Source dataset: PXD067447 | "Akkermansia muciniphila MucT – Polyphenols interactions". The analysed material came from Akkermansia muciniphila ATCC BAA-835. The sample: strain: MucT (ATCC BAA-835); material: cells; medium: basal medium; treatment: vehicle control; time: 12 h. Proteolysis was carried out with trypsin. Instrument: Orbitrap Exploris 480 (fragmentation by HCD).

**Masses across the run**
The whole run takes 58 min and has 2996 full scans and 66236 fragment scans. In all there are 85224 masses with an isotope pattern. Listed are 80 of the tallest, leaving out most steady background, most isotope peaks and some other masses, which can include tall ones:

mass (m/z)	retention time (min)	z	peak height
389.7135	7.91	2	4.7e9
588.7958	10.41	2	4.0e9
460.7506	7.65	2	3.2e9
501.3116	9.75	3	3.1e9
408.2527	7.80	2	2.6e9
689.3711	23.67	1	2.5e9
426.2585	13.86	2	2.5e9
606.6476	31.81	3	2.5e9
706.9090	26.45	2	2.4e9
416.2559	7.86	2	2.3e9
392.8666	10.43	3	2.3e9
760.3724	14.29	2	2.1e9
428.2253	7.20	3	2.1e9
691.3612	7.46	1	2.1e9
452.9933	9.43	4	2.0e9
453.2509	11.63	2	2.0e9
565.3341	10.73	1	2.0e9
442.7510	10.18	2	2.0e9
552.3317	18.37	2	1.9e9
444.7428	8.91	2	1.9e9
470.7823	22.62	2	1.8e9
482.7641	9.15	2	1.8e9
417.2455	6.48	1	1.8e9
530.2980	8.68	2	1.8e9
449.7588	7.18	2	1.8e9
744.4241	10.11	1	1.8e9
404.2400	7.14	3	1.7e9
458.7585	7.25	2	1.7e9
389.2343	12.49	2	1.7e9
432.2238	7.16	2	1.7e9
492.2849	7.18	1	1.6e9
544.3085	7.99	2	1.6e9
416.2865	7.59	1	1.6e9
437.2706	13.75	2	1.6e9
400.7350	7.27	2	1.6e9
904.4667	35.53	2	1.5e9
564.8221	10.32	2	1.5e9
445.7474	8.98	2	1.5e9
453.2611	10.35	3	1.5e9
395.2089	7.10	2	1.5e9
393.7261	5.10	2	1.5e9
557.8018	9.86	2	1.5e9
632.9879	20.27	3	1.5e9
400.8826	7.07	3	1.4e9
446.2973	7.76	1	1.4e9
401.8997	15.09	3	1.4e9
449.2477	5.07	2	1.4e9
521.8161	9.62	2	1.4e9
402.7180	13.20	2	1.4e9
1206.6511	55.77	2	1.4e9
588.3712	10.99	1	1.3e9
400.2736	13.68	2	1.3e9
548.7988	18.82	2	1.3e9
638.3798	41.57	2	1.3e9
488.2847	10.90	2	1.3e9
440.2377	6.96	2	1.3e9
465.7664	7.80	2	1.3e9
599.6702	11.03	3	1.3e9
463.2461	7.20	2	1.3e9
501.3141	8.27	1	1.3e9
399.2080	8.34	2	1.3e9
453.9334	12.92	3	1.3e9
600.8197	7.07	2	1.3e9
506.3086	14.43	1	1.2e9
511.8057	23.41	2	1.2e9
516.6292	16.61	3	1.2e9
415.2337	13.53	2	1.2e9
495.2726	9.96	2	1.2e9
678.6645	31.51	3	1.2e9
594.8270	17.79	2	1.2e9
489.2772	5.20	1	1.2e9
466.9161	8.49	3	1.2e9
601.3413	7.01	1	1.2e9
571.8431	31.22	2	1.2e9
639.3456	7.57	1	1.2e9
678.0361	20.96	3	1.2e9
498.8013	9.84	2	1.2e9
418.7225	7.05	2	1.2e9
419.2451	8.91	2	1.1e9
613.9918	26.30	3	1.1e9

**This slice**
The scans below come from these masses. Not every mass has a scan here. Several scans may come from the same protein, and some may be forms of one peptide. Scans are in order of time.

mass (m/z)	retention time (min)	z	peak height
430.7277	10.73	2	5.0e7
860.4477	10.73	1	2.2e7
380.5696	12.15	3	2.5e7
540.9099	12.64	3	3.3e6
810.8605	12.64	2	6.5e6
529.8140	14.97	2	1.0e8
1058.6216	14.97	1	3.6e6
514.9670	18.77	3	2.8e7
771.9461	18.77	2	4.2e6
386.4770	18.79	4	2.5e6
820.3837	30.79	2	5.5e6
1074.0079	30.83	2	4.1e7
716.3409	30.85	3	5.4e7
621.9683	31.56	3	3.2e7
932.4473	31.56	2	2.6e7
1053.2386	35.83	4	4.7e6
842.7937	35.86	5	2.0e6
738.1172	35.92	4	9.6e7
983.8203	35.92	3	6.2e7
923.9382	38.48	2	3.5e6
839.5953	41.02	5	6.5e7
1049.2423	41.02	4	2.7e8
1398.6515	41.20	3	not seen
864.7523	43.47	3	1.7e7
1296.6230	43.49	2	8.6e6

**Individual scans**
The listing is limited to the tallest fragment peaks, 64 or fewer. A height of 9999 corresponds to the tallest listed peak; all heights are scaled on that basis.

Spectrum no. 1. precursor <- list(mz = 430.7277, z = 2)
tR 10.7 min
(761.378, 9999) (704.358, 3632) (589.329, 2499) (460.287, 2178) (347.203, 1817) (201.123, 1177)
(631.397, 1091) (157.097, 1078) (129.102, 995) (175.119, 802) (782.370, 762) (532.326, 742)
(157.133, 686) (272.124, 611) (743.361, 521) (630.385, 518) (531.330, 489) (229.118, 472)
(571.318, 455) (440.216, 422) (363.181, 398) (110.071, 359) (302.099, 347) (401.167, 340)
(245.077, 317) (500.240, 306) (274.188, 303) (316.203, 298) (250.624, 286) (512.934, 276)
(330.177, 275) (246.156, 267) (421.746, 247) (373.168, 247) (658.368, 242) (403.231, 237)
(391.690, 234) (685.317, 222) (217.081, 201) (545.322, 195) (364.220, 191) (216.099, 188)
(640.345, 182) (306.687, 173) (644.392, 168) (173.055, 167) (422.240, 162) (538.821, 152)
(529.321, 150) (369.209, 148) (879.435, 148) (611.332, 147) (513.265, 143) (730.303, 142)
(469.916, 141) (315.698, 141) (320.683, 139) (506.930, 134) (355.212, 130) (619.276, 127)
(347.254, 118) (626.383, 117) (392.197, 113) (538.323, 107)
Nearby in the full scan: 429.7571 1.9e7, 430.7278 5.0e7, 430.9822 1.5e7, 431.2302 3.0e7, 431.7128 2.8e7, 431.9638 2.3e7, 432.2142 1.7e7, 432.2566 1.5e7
Interpreted peaks:
- 129.102: a2
- 157.097: b2
- 173.055: int. GD
- 175.119: y1
- 217.081: int. DE-28
- 245.077: int. DE
- 246.156: y2
- 272.124: b3
- 302.099: int. GDE
- 330.177: y3-17
- 347.203: y3
- 401.167: b4
- 460.287: y4
- 571.318: y5-18
- 589.329: y5
- 704.358: y6
- 743.361: y7-18
- 761.378: y7
Top candidate: VGDEITAR (99%)
Protein: 30S ribosomal protein S1 (Amuc_0247, B2UME1)
Another precursor seems to contribute: ALEKRPFPPGQHGMR/4 at m/z 430.98, with y3 363.181, y4 500.240, y6 685.317, y7 782.370

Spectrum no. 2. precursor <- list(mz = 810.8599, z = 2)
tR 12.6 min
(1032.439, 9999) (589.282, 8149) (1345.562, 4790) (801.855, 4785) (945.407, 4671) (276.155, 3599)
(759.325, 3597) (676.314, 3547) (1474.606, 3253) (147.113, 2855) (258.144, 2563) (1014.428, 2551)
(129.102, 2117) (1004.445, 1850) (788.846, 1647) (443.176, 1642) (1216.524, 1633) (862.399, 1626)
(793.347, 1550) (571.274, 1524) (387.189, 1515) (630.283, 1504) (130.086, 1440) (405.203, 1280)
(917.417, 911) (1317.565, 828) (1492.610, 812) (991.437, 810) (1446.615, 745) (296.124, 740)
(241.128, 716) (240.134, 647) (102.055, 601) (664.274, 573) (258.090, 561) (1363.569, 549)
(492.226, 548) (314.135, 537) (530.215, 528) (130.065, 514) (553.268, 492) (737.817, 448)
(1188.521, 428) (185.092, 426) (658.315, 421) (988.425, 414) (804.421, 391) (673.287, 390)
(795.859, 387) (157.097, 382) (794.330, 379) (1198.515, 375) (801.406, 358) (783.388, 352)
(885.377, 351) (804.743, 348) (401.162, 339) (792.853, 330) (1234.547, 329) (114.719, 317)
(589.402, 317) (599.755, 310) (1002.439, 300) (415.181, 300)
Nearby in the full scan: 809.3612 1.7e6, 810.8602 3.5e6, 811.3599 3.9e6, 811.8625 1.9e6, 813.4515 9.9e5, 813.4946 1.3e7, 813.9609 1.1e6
Interpreted peaks:
- 102.055: Imm-E
- 129.102: y1-18
- 130.086: y1-17
- 147.113: y1
- 157.097: int. SP-28
- 185.092: int. SP
- 241.128: b2-17
- 258.144: y2-18
- 276.155: y2
- 296.124: int. PSE-18
- 314.135: int. PSE
- 387.189: y3-18
- 443.176: int. PSEE
- 492.226: y4
- 571.274: y5-18
- 589.282: y5
- 599.755: b10-18^2
- 630.283: b5
- 664.274: b11-18^2
- 673.287: b11^2
- 676.314: y6
- 759.325: b6
- 801.855: parent-18^2
- 862.399: y7
- 945.407: b7
- 991.437: y8
- 1004.445: a8
- 1014.428: b8-18
- 1032.439: b8
- 1188.521: a10
- 1198.515: b10-18
- 1216.524: b10
- 1317.565: a11
- 1345.562: b11
- 1363.569: y11
- 1446.615: a12
- 1474.606: b12
Top candidate: TRENEEWSPSEEK (99%)
Protein: 30S ribosomal protein S1 (Amuc_0247, B2UME1)

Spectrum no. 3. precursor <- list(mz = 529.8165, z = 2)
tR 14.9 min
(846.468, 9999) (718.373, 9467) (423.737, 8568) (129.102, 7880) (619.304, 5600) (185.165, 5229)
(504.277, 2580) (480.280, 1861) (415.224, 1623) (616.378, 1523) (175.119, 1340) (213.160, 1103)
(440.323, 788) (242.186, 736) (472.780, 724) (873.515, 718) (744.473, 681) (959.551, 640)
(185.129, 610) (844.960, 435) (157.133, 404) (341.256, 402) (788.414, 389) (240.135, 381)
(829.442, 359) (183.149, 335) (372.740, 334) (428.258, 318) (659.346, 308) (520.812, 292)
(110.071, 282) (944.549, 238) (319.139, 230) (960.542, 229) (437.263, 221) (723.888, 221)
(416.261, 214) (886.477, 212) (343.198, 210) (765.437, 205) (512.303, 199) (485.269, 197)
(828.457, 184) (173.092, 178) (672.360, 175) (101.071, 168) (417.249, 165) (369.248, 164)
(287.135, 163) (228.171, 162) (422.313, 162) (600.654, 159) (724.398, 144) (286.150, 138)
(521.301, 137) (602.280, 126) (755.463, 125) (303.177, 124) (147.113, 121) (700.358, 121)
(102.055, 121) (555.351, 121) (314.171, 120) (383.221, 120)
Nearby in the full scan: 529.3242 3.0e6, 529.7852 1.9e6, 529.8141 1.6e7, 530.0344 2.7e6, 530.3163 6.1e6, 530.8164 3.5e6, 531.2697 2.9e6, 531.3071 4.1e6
Interpreted peaks:
- 102.055: Imm-E
- 175.119: y1
- 185.165: a2
- 213.160: b2
- 228.171: int. KV
- 242.186: int. IK
- 286.150: y2-18
- 287.135: y2-17
- 341.256: b3
- 343.198: int. KVD
- 415.224: y7-17^2
- 417.249: y3
- 422.313: b4-18
- 423.737: y7^2
- 440.323: b4
- 480.280: y8^2
- 504.277: y4
- 520.812: parent-18^2
- 521.301: parent-17^2
- 555.351: b5
- 602.280: y5-17
- 619.304: y5
- 700.358: y6-18
- 718.373: y6
- 755.463: b7
- 828.457: y7-18
- 829.442: y7-17
- 846.468: y7
- 959.551: y8
Top candidate: VIKVDSIER (99%)
Protein: 30S ribosomal protein S1 (Amuc_0247, B2UME1)
Another precursor seems to contribute: LAEKSLLQR/2 at m/z 529.32, with b2 185.129, y2 303.177, b3 314.171, y3 416.261, y5 616.378, y6 744.473, y7 873.515, y8 944.549

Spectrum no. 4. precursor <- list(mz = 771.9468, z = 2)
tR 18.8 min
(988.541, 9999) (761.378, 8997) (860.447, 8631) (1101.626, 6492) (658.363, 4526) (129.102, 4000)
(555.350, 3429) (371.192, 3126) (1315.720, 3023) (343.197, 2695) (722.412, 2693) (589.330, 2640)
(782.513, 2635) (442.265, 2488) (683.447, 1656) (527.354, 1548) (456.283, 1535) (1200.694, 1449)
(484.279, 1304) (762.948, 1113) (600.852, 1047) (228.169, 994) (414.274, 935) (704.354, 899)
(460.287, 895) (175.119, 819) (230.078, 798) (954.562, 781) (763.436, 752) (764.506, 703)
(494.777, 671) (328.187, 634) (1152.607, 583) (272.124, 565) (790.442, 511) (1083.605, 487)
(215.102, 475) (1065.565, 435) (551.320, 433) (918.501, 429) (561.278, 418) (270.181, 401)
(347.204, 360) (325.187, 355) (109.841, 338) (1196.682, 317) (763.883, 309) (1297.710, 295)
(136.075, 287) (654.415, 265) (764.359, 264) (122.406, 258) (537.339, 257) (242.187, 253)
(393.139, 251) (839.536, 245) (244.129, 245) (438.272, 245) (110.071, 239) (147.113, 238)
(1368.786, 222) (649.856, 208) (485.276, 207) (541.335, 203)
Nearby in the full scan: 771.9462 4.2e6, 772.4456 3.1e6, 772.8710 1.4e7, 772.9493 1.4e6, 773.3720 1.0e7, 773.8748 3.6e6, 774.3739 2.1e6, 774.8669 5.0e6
Against scan 1, the neutral mass is about 682.44 Da heavier. The peaks in common include scan 1's y1, y3, y4, y5, y6 and y7. Shifted by that mass: that scan's b2 to 839.536 (b8 here), b3 to 954.562 (b9 here), b4 to 1083.605 (b10 here).
Interpreted peaks:
- 175.119: y1
- 215.102: int. DV
- 228.169: b2
- 242.187: int. IK
- 244.129: int. KD
- 272.124: int. VGD
- 325.187: b3-18
- 328.187: int. DVI
- 343.197: b3
- 347.204: y3
- 414.274: a4
- 442.265: b4
- 456.283: int. KDVI
- 460.287: y4
- 494.777: y9^2
- 527.354: a5
- 537.339: b5-18
- 551.320: y10^2
- 555.350: b5
- 589.330: y5
- 600.852: y11^2
- 649.856: y12-17^2
- 658.363: y12^2
- 683.447: b6
- 704.354: y6
- 722.412: y13^2
- 761.378: y7
- 762.948: parent-18^2
- 763.436: parent-17^2
- 764.506: b7-18
- 782.513: b7
- 839.536: b8
- 860.447: y8
- 954.562: b9
- 988.541: y9
- 1083.605: b10
- 1101.626: y10
- 1196.682: b11
- 1200.694: y11
- 1297.710: y12-18
- 1315.720: y12
Top candidate: VKDVIKVGDEITAR (99%)
Protein: 30S ribosomal protein S1 (Amuc_0247, B2UME1)
Another precursor seems to contribute: DNYSFQTDRGTLK/2 at m/z 772.87, with y1 147.113, b2 230.078, b3 393.139, y7 790.442, y8 918.501, y9 1065.565, y10 1152.607

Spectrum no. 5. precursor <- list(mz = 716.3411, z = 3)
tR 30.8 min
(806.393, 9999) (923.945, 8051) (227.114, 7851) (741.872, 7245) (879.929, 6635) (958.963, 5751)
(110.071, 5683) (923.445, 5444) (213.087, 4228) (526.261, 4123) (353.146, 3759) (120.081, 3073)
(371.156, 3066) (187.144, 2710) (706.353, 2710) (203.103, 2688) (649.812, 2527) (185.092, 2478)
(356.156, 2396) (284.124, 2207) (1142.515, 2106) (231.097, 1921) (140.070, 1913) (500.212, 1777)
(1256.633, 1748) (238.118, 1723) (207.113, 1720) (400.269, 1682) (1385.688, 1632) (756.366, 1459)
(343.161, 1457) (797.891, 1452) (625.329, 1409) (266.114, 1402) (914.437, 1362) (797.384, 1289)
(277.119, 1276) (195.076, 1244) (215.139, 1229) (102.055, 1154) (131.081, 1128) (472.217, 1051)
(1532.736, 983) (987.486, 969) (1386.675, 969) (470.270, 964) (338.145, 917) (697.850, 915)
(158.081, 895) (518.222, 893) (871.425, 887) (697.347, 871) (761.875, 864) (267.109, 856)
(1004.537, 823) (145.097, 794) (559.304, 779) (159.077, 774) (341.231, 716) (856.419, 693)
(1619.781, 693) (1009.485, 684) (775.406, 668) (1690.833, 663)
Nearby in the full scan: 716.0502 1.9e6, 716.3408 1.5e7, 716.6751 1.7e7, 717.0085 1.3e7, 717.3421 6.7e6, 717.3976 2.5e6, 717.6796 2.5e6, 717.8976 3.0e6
Interpreted peaks:
- 102.055: a1
- 110.071: Imm-H
- 120.081: Imm-F
- 131.081: int. AS-28
- 159.077: int. AS
- 185.092: int. PS
- 203.103: a2
- 213.087: b2-18
- 227.114: y2
- 231.097: b2
- 267.109: int. EH
- 277.119: int. FE
- 284.124: b3-18
- 338.145: y3-18
- 341.231: int. ALR
- 356.156: y3
- 371.156: b4-18
- 470.270: int. EALR
- 518.222: b5-18
- 526.261: y5
- 625.329: y6
- 649.812: y12^2
- 697.347: y13-18^2
- 697.850: y13-18^2+i
- 706.353: y13^2
- 741.872: y14^2
- 756.366: y7
- 797.384: y15-18^2
- 797.891: y15-18^2+i
- 806.393: y15^2
- 879.929: y16^2
- 914.437: y17-18^2
- 923.445: y17^2
- 923.945: y17^2+i
- 958.963: y18^2
- 987.486: b9-18
- 1009.485: y19^2
- 1142.515: y11
Top candidate: ETASFEALRPSSDMVGLEHA (99%)
Protein: 30S ribosomal protein S1 (Amuc_0247, B2UME1)

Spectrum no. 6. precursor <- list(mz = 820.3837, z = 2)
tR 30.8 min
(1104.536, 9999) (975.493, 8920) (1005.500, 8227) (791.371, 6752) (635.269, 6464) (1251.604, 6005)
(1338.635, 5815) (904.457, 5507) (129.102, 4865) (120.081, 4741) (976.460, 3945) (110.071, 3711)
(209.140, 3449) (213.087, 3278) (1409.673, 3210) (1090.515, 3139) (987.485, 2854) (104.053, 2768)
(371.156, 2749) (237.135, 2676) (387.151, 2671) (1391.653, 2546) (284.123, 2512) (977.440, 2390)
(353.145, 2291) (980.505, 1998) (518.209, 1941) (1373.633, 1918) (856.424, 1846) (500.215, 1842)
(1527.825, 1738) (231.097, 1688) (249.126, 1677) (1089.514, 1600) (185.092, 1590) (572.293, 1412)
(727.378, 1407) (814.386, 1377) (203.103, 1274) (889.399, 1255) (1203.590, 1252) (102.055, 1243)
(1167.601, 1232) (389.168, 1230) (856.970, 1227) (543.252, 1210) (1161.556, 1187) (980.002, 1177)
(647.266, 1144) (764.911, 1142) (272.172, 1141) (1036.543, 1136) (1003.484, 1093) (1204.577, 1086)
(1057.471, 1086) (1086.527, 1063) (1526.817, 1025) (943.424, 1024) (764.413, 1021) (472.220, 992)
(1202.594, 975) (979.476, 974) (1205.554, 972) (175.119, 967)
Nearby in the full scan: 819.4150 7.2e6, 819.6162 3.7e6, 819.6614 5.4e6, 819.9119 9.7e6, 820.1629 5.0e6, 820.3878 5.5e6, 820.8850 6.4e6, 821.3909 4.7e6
Interpreted peaks:
- 102.055: a1
- 104.053: Imm-M
- 120.081: Imm-F
- 185.092: int. PS
- 203.103: a2
- 213.087: b2-18
- 231.097: b2
- 249.126: y2
- 284.123: b3-18
- 371.156: b4-18
- 387.151: int. PSSD
- 389.168: b4
- 635.269: y6
- 647.266: b6-18
- 791.371: y7
- 904.457: y8
- 975.493: y9
- 987.485: b9-18
- 1005.500: b9
- 1086.527: y10-18
- 1104.536: y10
- 1251.604: y11
- 1338.635: y12
- 1373.633: b13-18
- 1391.653: b13
- 1409.673: y13
Top candidate: ETASFEALRPSSDMV (99%)
Protein: 30S ribosomal protein S1 (Amuc_0247, B2UME1)

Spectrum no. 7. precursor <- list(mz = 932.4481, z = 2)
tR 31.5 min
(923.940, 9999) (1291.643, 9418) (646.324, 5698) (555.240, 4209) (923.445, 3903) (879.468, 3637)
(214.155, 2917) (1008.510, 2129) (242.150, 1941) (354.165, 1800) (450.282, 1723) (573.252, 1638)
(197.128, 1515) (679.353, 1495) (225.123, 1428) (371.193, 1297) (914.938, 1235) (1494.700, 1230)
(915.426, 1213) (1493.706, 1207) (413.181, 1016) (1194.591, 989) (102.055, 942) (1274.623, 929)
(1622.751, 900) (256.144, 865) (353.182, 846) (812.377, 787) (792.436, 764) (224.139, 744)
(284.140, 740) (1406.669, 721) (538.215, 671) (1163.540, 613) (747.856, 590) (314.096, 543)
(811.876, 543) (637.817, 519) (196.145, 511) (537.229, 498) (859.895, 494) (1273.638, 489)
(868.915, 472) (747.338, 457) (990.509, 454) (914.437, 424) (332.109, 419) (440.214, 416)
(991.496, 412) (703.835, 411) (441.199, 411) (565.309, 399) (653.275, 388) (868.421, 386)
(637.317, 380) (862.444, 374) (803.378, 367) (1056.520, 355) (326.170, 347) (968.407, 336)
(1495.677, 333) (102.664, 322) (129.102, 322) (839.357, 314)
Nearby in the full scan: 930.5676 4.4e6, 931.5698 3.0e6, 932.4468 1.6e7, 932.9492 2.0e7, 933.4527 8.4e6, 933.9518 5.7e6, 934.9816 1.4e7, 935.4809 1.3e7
Interpreted peaks:
- 102.055: Imm-E
- 129.102: y1-18
- 214.155: a2
- 224.139: b2-18
- 225.123: b2-17
- 242.150: b2
- 256.144: int. PW-28
- 284.140: int. PW
- 314.096: int. ESD-18
- 332.109: int. ESD
- 353.182: b3-18
- 354.165: b3-17
- 371.193: b3
- 413.181: int. PWE
- 440.214: b4-18
- 441.199: b4-17
- 450.282: y3
- 555.240: b5-18
- 565.309: y4
- 573.252: b5
- 637.317: y10-18^2
- 637.817: y10-17^2
- 646.324: y10^2
- 653.275: b6-17
- 679.353: y5
- 703.835: y11^2
- 792.436: y6
- 811.876: y13^2
- 812.377: y13^2+i
- 839.357: b7-17
- 862.444: y7-17
- 868.421: y14^2
- 868.915: y14^2+i
- 879.468: y7
- 923.445: parent-18^2
- 923.940: parent-17^2
- 968.407: b8-17
- 990.509: y8-18
- 1008.510: y8
- 1194.591: y9
- 1273.638: y10-18
- 1274.623: y10-17
- 1291.643: y10
- 1406.669: y11
- 1493.706: y12
- 1494.700: y12+i
- 1622.751: y13
Top candidate: QLESDPWESINDRFK (99%)
Protein: 30S ribosomal protein S1 (Amuc_0247, B2UME1)

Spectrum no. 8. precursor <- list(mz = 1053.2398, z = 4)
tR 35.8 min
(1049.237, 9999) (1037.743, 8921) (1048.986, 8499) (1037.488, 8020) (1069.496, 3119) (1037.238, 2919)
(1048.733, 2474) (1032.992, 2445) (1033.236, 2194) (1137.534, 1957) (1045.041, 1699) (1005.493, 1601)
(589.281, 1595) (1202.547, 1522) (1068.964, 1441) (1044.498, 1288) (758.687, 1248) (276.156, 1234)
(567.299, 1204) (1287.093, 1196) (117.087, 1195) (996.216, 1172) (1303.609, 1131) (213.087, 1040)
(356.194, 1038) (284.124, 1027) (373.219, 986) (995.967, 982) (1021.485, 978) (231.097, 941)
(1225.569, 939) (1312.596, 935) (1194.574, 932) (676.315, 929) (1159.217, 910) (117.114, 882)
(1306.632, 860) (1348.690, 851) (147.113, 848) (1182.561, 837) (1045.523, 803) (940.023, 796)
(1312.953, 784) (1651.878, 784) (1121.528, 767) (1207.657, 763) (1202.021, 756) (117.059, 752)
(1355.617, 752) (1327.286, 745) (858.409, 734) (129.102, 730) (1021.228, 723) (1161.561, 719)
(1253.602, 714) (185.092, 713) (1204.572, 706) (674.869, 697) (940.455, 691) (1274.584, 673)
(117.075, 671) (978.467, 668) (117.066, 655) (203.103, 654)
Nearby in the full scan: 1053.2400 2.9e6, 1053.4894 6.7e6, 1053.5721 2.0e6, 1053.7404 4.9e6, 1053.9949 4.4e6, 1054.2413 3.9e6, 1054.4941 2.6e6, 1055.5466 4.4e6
Relative to scan 2, this peptide measures about 2589.22 Da heavier. The peaks in common include scan 2's y1, y2, y5 and y6.
Interpreted peaks:
- 129.102: y1-18
- 147.113: y1
- 203.103: y3^2
- 213.087: b2-18
- 231.097: b2
- 276.156: y2
- 284.124: b3-18
- 589.281: y5
- 676.315: y6
- 758.687: y19^3
- 858.409: y22^3
- 940.455: y24^3
- 1005.493: b9
- 1037.238: parent-64^4
- 1037.488: b19^2
- 1048.733: parent-18^4
- 1048.986: parent-17^4
- 1049.237: parent-17^4+i
- 1137.534: y19^2
- 1182.561: y31^3
- 1225.569: y32^3
- 1274.584: y33^3
- 1287.093: y22^2
- 1303.609: y34^3
- 1327.286: y35^3
Top candidate: ETASFEALRPSSDM(ox)VGLEHAFNLATRENEEWSPSEEK (90%)
Protein: 30S ribosomal protein S1 (Amuc_0247, B2UME1)

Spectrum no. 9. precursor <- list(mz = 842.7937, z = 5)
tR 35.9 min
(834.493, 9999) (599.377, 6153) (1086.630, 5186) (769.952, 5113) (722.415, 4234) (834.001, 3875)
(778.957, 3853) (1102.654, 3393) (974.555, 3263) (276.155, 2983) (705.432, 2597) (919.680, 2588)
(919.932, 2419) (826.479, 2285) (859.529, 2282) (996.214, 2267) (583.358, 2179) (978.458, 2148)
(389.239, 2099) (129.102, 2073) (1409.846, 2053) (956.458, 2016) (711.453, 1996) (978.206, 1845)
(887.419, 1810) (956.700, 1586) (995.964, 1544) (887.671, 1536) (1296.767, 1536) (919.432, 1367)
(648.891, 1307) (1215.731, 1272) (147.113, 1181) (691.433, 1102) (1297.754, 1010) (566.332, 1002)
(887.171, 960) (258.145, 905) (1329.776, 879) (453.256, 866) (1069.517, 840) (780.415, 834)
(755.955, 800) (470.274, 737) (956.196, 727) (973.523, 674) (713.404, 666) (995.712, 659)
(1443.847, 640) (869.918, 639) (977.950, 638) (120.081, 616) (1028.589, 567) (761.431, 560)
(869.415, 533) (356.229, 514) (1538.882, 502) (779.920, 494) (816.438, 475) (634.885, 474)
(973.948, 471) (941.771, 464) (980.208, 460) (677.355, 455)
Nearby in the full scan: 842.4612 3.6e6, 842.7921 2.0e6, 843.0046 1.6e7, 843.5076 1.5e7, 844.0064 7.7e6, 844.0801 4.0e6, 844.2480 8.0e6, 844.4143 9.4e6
Interpreted peaks:
- 120.081: Imm-F
- 129.102: y1-18
- 147.113: y1
- 258.145: y2-18
- 276.155: y2
Top candidate: ETASFEALRPSSDM(ox)VGLEHAFNLATRENEEWSPSEEK (60%)
Protein: 30S ribosomal protein S1 (Amuc_0247, B2UME1), if the peptide is right
Another precursor seems to contribute: KINNLKDFLPLLEK/2 at m/z 843.00, with b3 356.229, y3 389.239, b4 470.274, b5 583.358, y5 599.377, b6 711.453, b7 826.479, y7 859.529, y8 974.555, b9 1086.630, y9 1102.654, y10 1215.731, b11 1296.767, y11 1329.776, b12 1409.846

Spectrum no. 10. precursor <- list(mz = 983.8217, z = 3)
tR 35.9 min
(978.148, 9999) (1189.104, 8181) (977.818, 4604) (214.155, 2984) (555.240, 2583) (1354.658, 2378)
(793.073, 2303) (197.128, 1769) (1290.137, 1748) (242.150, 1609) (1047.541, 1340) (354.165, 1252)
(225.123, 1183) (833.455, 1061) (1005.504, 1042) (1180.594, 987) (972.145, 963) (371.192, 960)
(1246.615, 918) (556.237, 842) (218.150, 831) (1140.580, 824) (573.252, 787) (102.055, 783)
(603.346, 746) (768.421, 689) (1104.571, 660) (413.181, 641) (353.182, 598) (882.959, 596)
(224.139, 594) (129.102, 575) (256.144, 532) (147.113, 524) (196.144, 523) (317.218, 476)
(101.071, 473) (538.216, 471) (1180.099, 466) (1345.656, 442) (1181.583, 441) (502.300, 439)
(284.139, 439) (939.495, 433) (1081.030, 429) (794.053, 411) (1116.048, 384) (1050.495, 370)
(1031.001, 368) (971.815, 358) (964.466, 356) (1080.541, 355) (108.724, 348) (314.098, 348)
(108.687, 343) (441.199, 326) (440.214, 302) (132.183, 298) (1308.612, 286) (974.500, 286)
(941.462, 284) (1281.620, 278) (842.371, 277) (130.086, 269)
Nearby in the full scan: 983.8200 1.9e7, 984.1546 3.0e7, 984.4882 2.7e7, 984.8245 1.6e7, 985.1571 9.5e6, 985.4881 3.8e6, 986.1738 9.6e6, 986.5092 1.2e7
Relative to scan 7, the neutral mass is about 1085.56 Da heavier. Recurring here: that scan's b2, b3 and b5. Moved by the same mass, divided by the ion's charge: scan 7's y10^2 to 1189.104 (y21^2 here), y11^2 to 1246.615 (y22^2 here), y13^2 to 1354.658 (y24^2 here).
Interpreted peaks:
- 101.071: a1
- 102.055: Imm-E
- 129.102: y1-18
- 130.086: y1-17
- 147.113: y1
- 214.155: a2
- 218.150: y2
- 224.139: b2-18
- 225.123: b2-17
- 242.150: b2
- 256.144: int. PW-28
- 284.139: int. PW
- 317.218: y3
- 353.182: b3-18
- 354.165: b3-17
- 371.192: b3
- 413.181: int. PWE
- 440.214: b4-18
- 441.199: b4-17
- 502.300: y5
- 555.240: b5-18
- 573.252: b5
- 603.346: y6
- 768.421: y14^2
- 833.455: y8
- 882.959: y16^2
- 939.495: y17^2
- 964.466: b16-17^2
- 974.500: y18-17^2
- 977.818: parent-18^3
- 978.148: parent-17^3
- 1005.504: y10
- 1047.541: y19^2
- 1050.495: b18-17^2
- 1104.571: y11
- 1140.580: y20^2
- 1180.099: y21-18^2
- 1180.594: y21-17^2
- 1189.104: y21^2
- 1246.615: y22^2
- 1281.620: y23-17^2
- 1290.137: y23^2
- 1308.612: b23-17^2
- 1345.656: y24-18^2
- 1354.658: y24^2
Top candidate: QLESDPWESINDRFKVGDMVTGQVAK (99%)
Protein: 30S ribosomal protein S1 (Amuc_0247, B2UME1)

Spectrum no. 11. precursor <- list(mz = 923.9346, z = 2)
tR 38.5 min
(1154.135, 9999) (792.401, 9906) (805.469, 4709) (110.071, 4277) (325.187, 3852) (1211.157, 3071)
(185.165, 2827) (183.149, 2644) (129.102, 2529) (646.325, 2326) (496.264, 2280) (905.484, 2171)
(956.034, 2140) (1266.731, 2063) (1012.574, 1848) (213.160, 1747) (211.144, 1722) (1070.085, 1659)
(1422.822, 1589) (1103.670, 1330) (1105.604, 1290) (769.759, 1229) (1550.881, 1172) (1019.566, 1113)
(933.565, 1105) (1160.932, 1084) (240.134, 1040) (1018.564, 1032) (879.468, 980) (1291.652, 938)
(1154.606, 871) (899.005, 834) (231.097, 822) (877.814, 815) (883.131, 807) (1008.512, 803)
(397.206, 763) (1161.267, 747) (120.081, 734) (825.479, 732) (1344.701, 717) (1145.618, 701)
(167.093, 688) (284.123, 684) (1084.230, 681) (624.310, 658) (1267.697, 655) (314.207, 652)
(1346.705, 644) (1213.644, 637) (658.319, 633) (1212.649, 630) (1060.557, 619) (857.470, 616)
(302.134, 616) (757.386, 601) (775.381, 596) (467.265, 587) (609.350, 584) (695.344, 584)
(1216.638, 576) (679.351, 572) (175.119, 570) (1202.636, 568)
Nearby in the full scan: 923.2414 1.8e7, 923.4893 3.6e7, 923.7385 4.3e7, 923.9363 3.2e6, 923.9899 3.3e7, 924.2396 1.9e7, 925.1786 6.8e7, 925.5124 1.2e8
Against scan 7, this peptide measures about 17.03 Da lighter. Shared peaks include scan 7's y5, y7, y8, y10 and y10^2.
Interpreted peaks:
- 120.081: Imm-F
- 129.102: y1-18
- 646.325: y10^2
- 679.351: y5
- 879.468: y7
- 1008.512: y8
- 1291.652: y10
Top candidate: (pyro)-QLESDPWESINDRFK (90%)
Protein: 30S ribosomal protein S1 (Amuc_0247, B2UME1)
Another precursor seems to contribute: VLTEASTLGKTDTLEGFKENVIMGHLIPAGTGFSR/4 at m/z 923.24, with y1 175.119, b2 213.160, b3 314.207, y6 624.310, y7 695.344, y8 792.401, y9 905.484, y10 1018.564, y12 1212.649, b12 1216.638

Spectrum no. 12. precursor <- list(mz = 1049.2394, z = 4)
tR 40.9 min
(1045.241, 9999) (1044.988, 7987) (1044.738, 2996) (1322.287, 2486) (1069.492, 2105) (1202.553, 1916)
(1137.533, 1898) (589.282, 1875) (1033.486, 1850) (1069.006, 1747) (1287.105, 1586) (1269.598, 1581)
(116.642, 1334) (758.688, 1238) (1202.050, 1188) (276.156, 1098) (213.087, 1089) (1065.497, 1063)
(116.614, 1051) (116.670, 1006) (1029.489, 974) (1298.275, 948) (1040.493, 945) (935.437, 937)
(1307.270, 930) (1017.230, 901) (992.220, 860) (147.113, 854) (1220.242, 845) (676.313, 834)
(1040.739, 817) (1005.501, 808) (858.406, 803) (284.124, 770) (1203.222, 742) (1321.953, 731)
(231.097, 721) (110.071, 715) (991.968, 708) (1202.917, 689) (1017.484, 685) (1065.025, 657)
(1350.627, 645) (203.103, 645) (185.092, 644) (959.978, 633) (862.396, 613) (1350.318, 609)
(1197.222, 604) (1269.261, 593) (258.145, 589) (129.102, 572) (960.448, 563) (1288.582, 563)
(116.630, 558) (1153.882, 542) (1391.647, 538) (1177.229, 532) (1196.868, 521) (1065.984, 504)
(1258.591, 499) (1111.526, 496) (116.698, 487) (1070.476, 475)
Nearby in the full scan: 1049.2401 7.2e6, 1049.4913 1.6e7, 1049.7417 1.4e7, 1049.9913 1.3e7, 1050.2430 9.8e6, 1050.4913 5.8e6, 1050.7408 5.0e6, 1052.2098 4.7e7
Relative to scan 8, the neutral mass is about 16.00 Da lighter. The peaks in common include that scan's y2, y3^2, y5, y6, y19^2, y19^3, y22^2 and y22^3. Shifted by that mass, divided by the ion's charge: that scan's b19^2 to 1029.489, y31^3 to 1177.229, y32^3 to 1220.242, y33^3 to 1269.261, y34^3 to 1298.275.
Interpreted peaks:
- 110.071: Imm-H
- 129.102: y1-18
- 147.113: y1
- 185.092: int. PS
- 203.103: y3^2
- 213.087: b2-18
- 231.097: b2
- 258.145: y2-18
- 276.156: y2
- 284.124: b3-18
- 589.282: y5
- 676.313: y6
- 758.688: y19^3
- 858.406: y22^3
- 862.396: y7
- 1005.501: b9
- 1029.489: b19^2
- 1033.486: y17^2
- 1044.738: parent-18^4
- 1044.988: parent-17^4
- 1045.241: parent-17^4+i
- 1069.006: y18^2
- 1111.526: b30^3
- 1137.533: y19^2
- 1177.229: y31^3
- 1202.050: y20^2
- 1202.553: b32^3
- 1220.242: y32^3
- 1258.591: y21^2
- 1269.261: y33^3
- 1269.598: y33^3+i
- 1287.105: y22^2
- 1298.275: y34^3
- 1321.953: y35^3
- 1322.287: y35^3+i
- 1391.647: b13
Top candidate: ETASFEALRPSSDMVGLEHAFNLATRENEEWSPSEEK (99%)
Protein: 30S ribosomal protein S1 (Amuc_0247, B2UME1)

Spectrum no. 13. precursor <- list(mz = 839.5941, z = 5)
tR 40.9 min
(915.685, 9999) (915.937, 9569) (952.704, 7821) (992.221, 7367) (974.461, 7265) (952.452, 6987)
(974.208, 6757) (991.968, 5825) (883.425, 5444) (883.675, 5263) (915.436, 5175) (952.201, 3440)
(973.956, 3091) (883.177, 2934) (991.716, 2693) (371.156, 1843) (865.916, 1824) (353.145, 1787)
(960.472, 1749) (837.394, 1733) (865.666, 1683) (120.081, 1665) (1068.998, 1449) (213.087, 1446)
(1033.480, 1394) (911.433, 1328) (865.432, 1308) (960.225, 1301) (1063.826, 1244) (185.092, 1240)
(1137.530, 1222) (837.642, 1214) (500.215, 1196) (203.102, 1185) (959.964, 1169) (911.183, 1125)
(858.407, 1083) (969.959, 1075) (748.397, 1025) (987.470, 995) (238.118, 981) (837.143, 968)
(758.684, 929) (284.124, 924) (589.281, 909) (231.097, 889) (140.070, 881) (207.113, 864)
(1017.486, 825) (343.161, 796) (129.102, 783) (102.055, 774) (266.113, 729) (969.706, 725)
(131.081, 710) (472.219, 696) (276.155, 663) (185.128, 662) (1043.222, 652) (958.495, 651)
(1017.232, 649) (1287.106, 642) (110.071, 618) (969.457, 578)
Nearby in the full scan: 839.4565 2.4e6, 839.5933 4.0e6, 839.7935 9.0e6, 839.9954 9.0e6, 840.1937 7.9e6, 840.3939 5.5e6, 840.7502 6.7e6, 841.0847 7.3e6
Same neutral mass as scan 12, at another charge and at about the same time. Recurring here: that scan's y3^2, y5, y17^2, y18^2, y19^2, y19^3, y22^2 and y22^3.
Interpreted peaks:
- 102.055: a1
- 110.071: Imm-H
- 120.081: Imm-F
- 129.102: y1-18
- 203.102: y3^2
- 213.087: b2-18
- 231.097: b2
- 276.155: y2
- 284.124: b3-18
- 371.156: b4-18
- 589.281: y5
- 758.684: y19^3
- 858.407: y22^3
- 952.452: b18-17^2
- 987.470: b27^3
- 1033.480: y17^2
- 1063.826: y28^3
- 1068.998: y18^2
- 1137.530: y19^2
- 1287.106: y22^2
Top candidate: ETASFEALRPSSDMVGLEHAFNLATRENEEWSPSEEK (90%)
Protein: 30S ribosomal protein S1 (Amuc_0247, B2UME1)

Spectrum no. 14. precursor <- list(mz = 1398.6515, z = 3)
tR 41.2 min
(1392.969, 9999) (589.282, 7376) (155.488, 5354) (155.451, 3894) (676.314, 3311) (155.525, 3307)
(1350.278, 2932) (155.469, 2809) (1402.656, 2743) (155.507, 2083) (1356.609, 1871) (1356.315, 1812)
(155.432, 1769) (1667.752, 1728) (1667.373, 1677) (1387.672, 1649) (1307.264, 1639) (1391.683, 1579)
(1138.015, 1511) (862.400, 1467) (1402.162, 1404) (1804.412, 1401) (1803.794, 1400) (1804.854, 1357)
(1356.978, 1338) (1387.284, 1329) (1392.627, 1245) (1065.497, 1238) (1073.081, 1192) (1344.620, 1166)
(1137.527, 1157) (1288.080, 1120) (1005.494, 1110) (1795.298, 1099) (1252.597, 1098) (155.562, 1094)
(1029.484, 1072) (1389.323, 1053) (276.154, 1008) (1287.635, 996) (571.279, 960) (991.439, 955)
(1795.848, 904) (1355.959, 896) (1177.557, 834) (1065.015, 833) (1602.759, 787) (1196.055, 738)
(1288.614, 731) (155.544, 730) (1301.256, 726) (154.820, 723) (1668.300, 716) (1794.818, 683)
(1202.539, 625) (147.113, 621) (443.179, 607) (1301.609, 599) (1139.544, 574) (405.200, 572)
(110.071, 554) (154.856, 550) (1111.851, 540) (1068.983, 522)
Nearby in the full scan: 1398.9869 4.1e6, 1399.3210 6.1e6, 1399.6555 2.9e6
Same neutral mass as scan 13, in a different charge state and at about the same time. Shared peaks include that scan's y2, y5, y18^2 and y19^2.
Interpreted peaks:
- 110.071: Imm-H
- 147.113: y1
- 276.154: y2
- 405.200: y3
- 443.179: int. PSEE
- 571.279: y5-18
- 589.282: y5
- 676.314: y6
- 862.400: y7
- 991.439: y8
- 1005.494: b9
- 1029.484: b19^2
- 1065.015: b20^2
- 1068.983: y18^2
- 1137.527: y19^2
- 1287.635: b24^2
- 1392.627: parent-18^3
- 1392.969: parent-17^3
- 1402.162: y24^2
- 1402.656: y24^2+i
- 1794.818: b32-17^2
- 1804.854: y15
Top candidate: ETASFEALRPSSDMVGLEHAFNLATRENEEWSPSEEK (90%)
Protein: 30S ribosomal protein S1 (Amuc_0247, B2UME1)

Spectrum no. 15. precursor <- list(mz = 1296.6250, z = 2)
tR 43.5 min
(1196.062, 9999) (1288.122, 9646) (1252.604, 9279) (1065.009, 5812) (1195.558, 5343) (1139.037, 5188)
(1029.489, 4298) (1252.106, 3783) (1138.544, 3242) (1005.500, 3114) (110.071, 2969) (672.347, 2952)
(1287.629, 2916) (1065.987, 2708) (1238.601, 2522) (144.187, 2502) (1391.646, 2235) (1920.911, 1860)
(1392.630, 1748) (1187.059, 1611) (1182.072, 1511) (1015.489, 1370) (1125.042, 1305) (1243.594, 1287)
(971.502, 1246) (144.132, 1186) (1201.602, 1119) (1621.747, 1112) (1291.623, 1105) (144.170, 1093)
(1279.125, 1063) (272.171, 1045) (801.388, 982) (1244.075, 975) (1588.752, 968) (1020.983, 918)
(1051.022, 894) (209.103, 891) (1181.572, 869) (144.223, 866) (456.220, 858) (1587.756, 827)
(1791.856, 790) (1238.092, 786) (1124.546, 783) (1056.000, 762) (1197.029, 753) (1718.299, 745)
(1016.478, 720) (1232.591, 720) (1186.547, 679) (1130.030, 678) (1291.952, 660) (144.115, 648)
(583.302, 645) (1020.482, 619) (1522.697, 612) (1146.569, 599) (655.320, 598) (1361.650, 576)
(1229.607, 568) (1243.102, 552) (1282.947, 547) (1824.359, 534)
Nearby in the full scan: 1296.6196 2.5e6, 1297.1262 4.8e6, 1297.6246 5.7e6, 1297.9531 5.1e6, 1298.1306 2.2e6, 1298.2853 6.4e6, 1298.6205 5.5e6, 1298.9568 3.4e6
Compared with scan 5, this peptide measures about 445.23 Da heavier. Moved by the same mass: scan 5's y2 to 672.347 (y6 here), y3 to 801.388 (y7 here), y5 to 971.502 (y9 here), y7 to 1201.602 (y11 here), y11 to 1587.756 (y15 here).
Interpreted peaks:
- 110.071: Imm-H
- 209.103: int. HA
- 655.320: y6-17
- 672.347: y6
- 801.388: y7
- 971.502: y9
- 1005.500: b9
- 1020.482: b19-18^2
- 1020.983: b19-17^2
- 1029.489: b19^2
- 1056.000: b20-18^2
- 1065.009: b20^2
- 1130.030: b21-17^2
- 1138.544: b21^2
- 1139.037: b21^2+i
- 1181.572: y22^2
- 1182.072: y22^2+i
- 1186.547: b22-18^2
- 1187.059: b22-17^2
- 1195.558: b22^2
- 1196.062: b22^2+i
- 1201.602: y11
- 1243.102: b23-18^2
- 1243.594: b23-17^2
- 1252.106: b23^2
- 1252.604: b23^2+i
- 1287.629: parent-18^2
- 1288.122: parent-17^2
- 1391.646: b13
- 1522.697: b14
- 1587.756: y15
- 1588.752: y15+i
- 1621.747: b15
- 1791.856: b17
- 1920.911: b18
Top candidate: ETASFEALRPSSDMVGLEHAFNLA (99%)
Protein: 30S ribosomal protein S1 (Amuc_0247, B2UME1)

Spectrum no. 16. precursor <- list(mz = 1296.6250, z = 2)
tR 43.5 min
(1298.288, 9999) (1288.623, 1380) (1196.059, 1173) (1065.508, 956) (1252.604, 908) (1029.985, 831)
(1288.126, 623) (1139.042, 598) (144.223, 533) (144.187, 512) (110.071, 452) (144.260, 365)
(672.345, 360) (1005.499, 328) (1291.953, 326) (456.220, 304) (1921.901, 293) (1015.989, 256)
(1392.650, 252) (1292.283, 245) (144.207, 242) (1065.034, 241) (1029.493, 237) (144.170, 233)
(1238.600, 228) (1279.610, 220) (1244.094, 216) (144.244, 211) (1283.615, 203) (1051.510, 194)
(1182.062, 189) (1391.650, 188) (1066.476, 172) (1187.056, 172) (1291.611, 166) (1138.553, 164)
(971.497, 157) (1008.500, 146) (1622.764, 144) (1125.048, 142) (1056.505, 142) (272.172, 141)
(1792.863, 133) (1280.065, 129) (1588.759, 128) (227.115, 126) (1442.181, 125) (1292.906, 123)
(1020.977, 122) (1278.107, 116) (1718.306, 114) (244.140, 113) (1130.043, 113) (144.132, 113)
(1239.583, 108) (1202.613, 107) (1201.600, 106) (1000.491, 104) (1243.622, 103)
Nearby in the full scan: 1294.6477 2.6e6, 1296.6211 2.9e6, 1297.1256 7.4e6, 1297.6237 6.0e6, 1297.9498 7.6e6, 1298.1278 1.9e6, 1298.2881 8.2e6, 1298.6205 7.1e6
Same precursor as scan 15 and at about the same time. The peaks in common include that scan's b9, b13, b19^2, b21^2, y6, y9 and y11.
Interpreted peaks:
- 110.071: Imm-H
- 672.345: y6
- 971.497: y9
- 1005.499: b9
- 1020.977: b19-17^2
- 1029.493: b19^2
- 1056.505: b20-17^2
- 1130.043: b21-17^2
- 1138.553: b21^2
- 1187.056: b22-17^2
- 1201.600: y11
- 1202.613: y11+i
- 1288.126: parent-17^2
- 1288.623: parent-17^2+i
- 1391.650: b13
- 1392.650: b13+i
Top candidate: ETASFEALRPSSDMVGLEHAFNLA (85%)
Protein: 30S ribosomal protein S1 (Amuc_0247, B2UME1)

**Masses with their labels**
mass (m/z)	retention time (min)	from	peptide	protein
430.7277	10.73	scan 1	VGDEITAR	30S ribosomal protein S1 (B2UME1)
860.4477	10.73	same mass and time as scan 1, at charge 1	VGDEITAR	30S ribosomal protein S1 (B2UME1)
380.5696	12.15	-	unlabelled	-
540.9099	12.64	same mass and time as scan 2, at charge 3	TRENEEWSPSEEK	30S ribosomal protein S1 (B2UME1)
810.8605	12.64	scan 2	TRENEEWSPSEEK	30S ribosomal protein S1 (B2UME1)
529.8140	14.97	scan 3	VIKVDSIER	30S ribosomal protein S1 (B2UME1)
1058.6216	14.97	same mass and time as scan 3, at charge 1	VIKVDSIER	30S ribosomal protein S1 (B2UME1)
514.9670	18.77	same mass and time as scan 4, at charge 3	VKDVIKVGDEITAR	30S ribosomal protein S1 (B2UME1)
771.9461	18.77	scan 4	VKDVIKVGDEITAR	30S ribosomal protein S1 (B2UME1)
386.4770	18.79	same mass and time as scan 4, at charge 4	VKDVIKVGDEITAR	30S ribosomal protein S1 (B2UME1)
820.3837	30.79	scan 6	ETASFEALRPSSDMV	30S ribosomal protein S1 (B2UME1)
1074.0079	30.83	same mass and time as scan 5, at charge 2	ETASFEALRPSSDMVGLEHA	30S ribosomal protein S1 (B2UME1)
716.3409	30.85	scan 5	ETASFEALRPSSDMVGLEHA	30S ribosomal protein S1 (B2UME1)
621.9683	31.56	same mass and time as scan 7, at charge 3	QLESDPWESINDRFK	30S ribosomal protein S1 (B2UME1)
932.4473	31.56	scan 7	QLESDPWESINDRFK	30S ribosomal protein S1 (B2UME1)
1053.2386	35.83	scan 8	ETASFEALRPSSDM(ox)VGLEHAFNLATRENEEWSPSEEK	30S ribosomal protein S1 (B2UME1)
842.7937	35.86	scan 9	ETASFEALRPSSDM(ox)VGLEHAFNLATRENEEWSPSEEK (uncertain)	30S ribosomal protein S1 (B2UME1), if the peptide is right
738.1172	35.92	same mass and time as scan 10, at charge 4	QLESDPWESINDRFKVGDMVTGQVAK	30S ribosomal protein S1 (B2UME1)
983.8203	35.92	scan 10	QLESDPWESINDRFKVGDMVTGQVAK	30S ribosomal protein S1 (B2UME1)
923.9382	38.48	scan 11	(pyro)-QLESDPWESINDRFK	30S ribosomal protein S1 (B2UME1)
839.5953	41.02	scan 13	ETASFEALRPSSDMVGLEHAFNLATRENEEWSPSEEK	30S ribosomal protein S1 (B2UME1)
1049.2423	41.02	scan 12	ETASFEALRPSSDMVGLEHAFNLATRENEEWSPSEEK	30S ribosomal protein S1 (B2UME1)
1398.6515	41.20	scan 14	ETASFEALRPSSDMVGLEHAFNLATRENEEWSPSEEK	30S ribosomal protein S1 (B2UME1)
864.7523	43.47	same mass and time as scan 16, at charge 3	ETASFEALRPSSDMVGLEHAFNLA	30S ribosomal protein S1 (B2UME1)
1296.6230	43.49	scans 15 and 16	ETASFEALRPSSDMVGLEHAFNLA	30S ribosomal protein S1 (B2UME1)

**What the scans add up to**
- Scans 1, 2, 3, 4, 5, 6, 7, 8, 10, 11, 12, 13, 14, 15 and 16: 10 peptides of 30S ribosomal protein S1 (Amuc_0247, B2UME1). These scans cover residues 429-454, 485-507 and 526-562 of its 562 residues. Scan 9 may belong here too.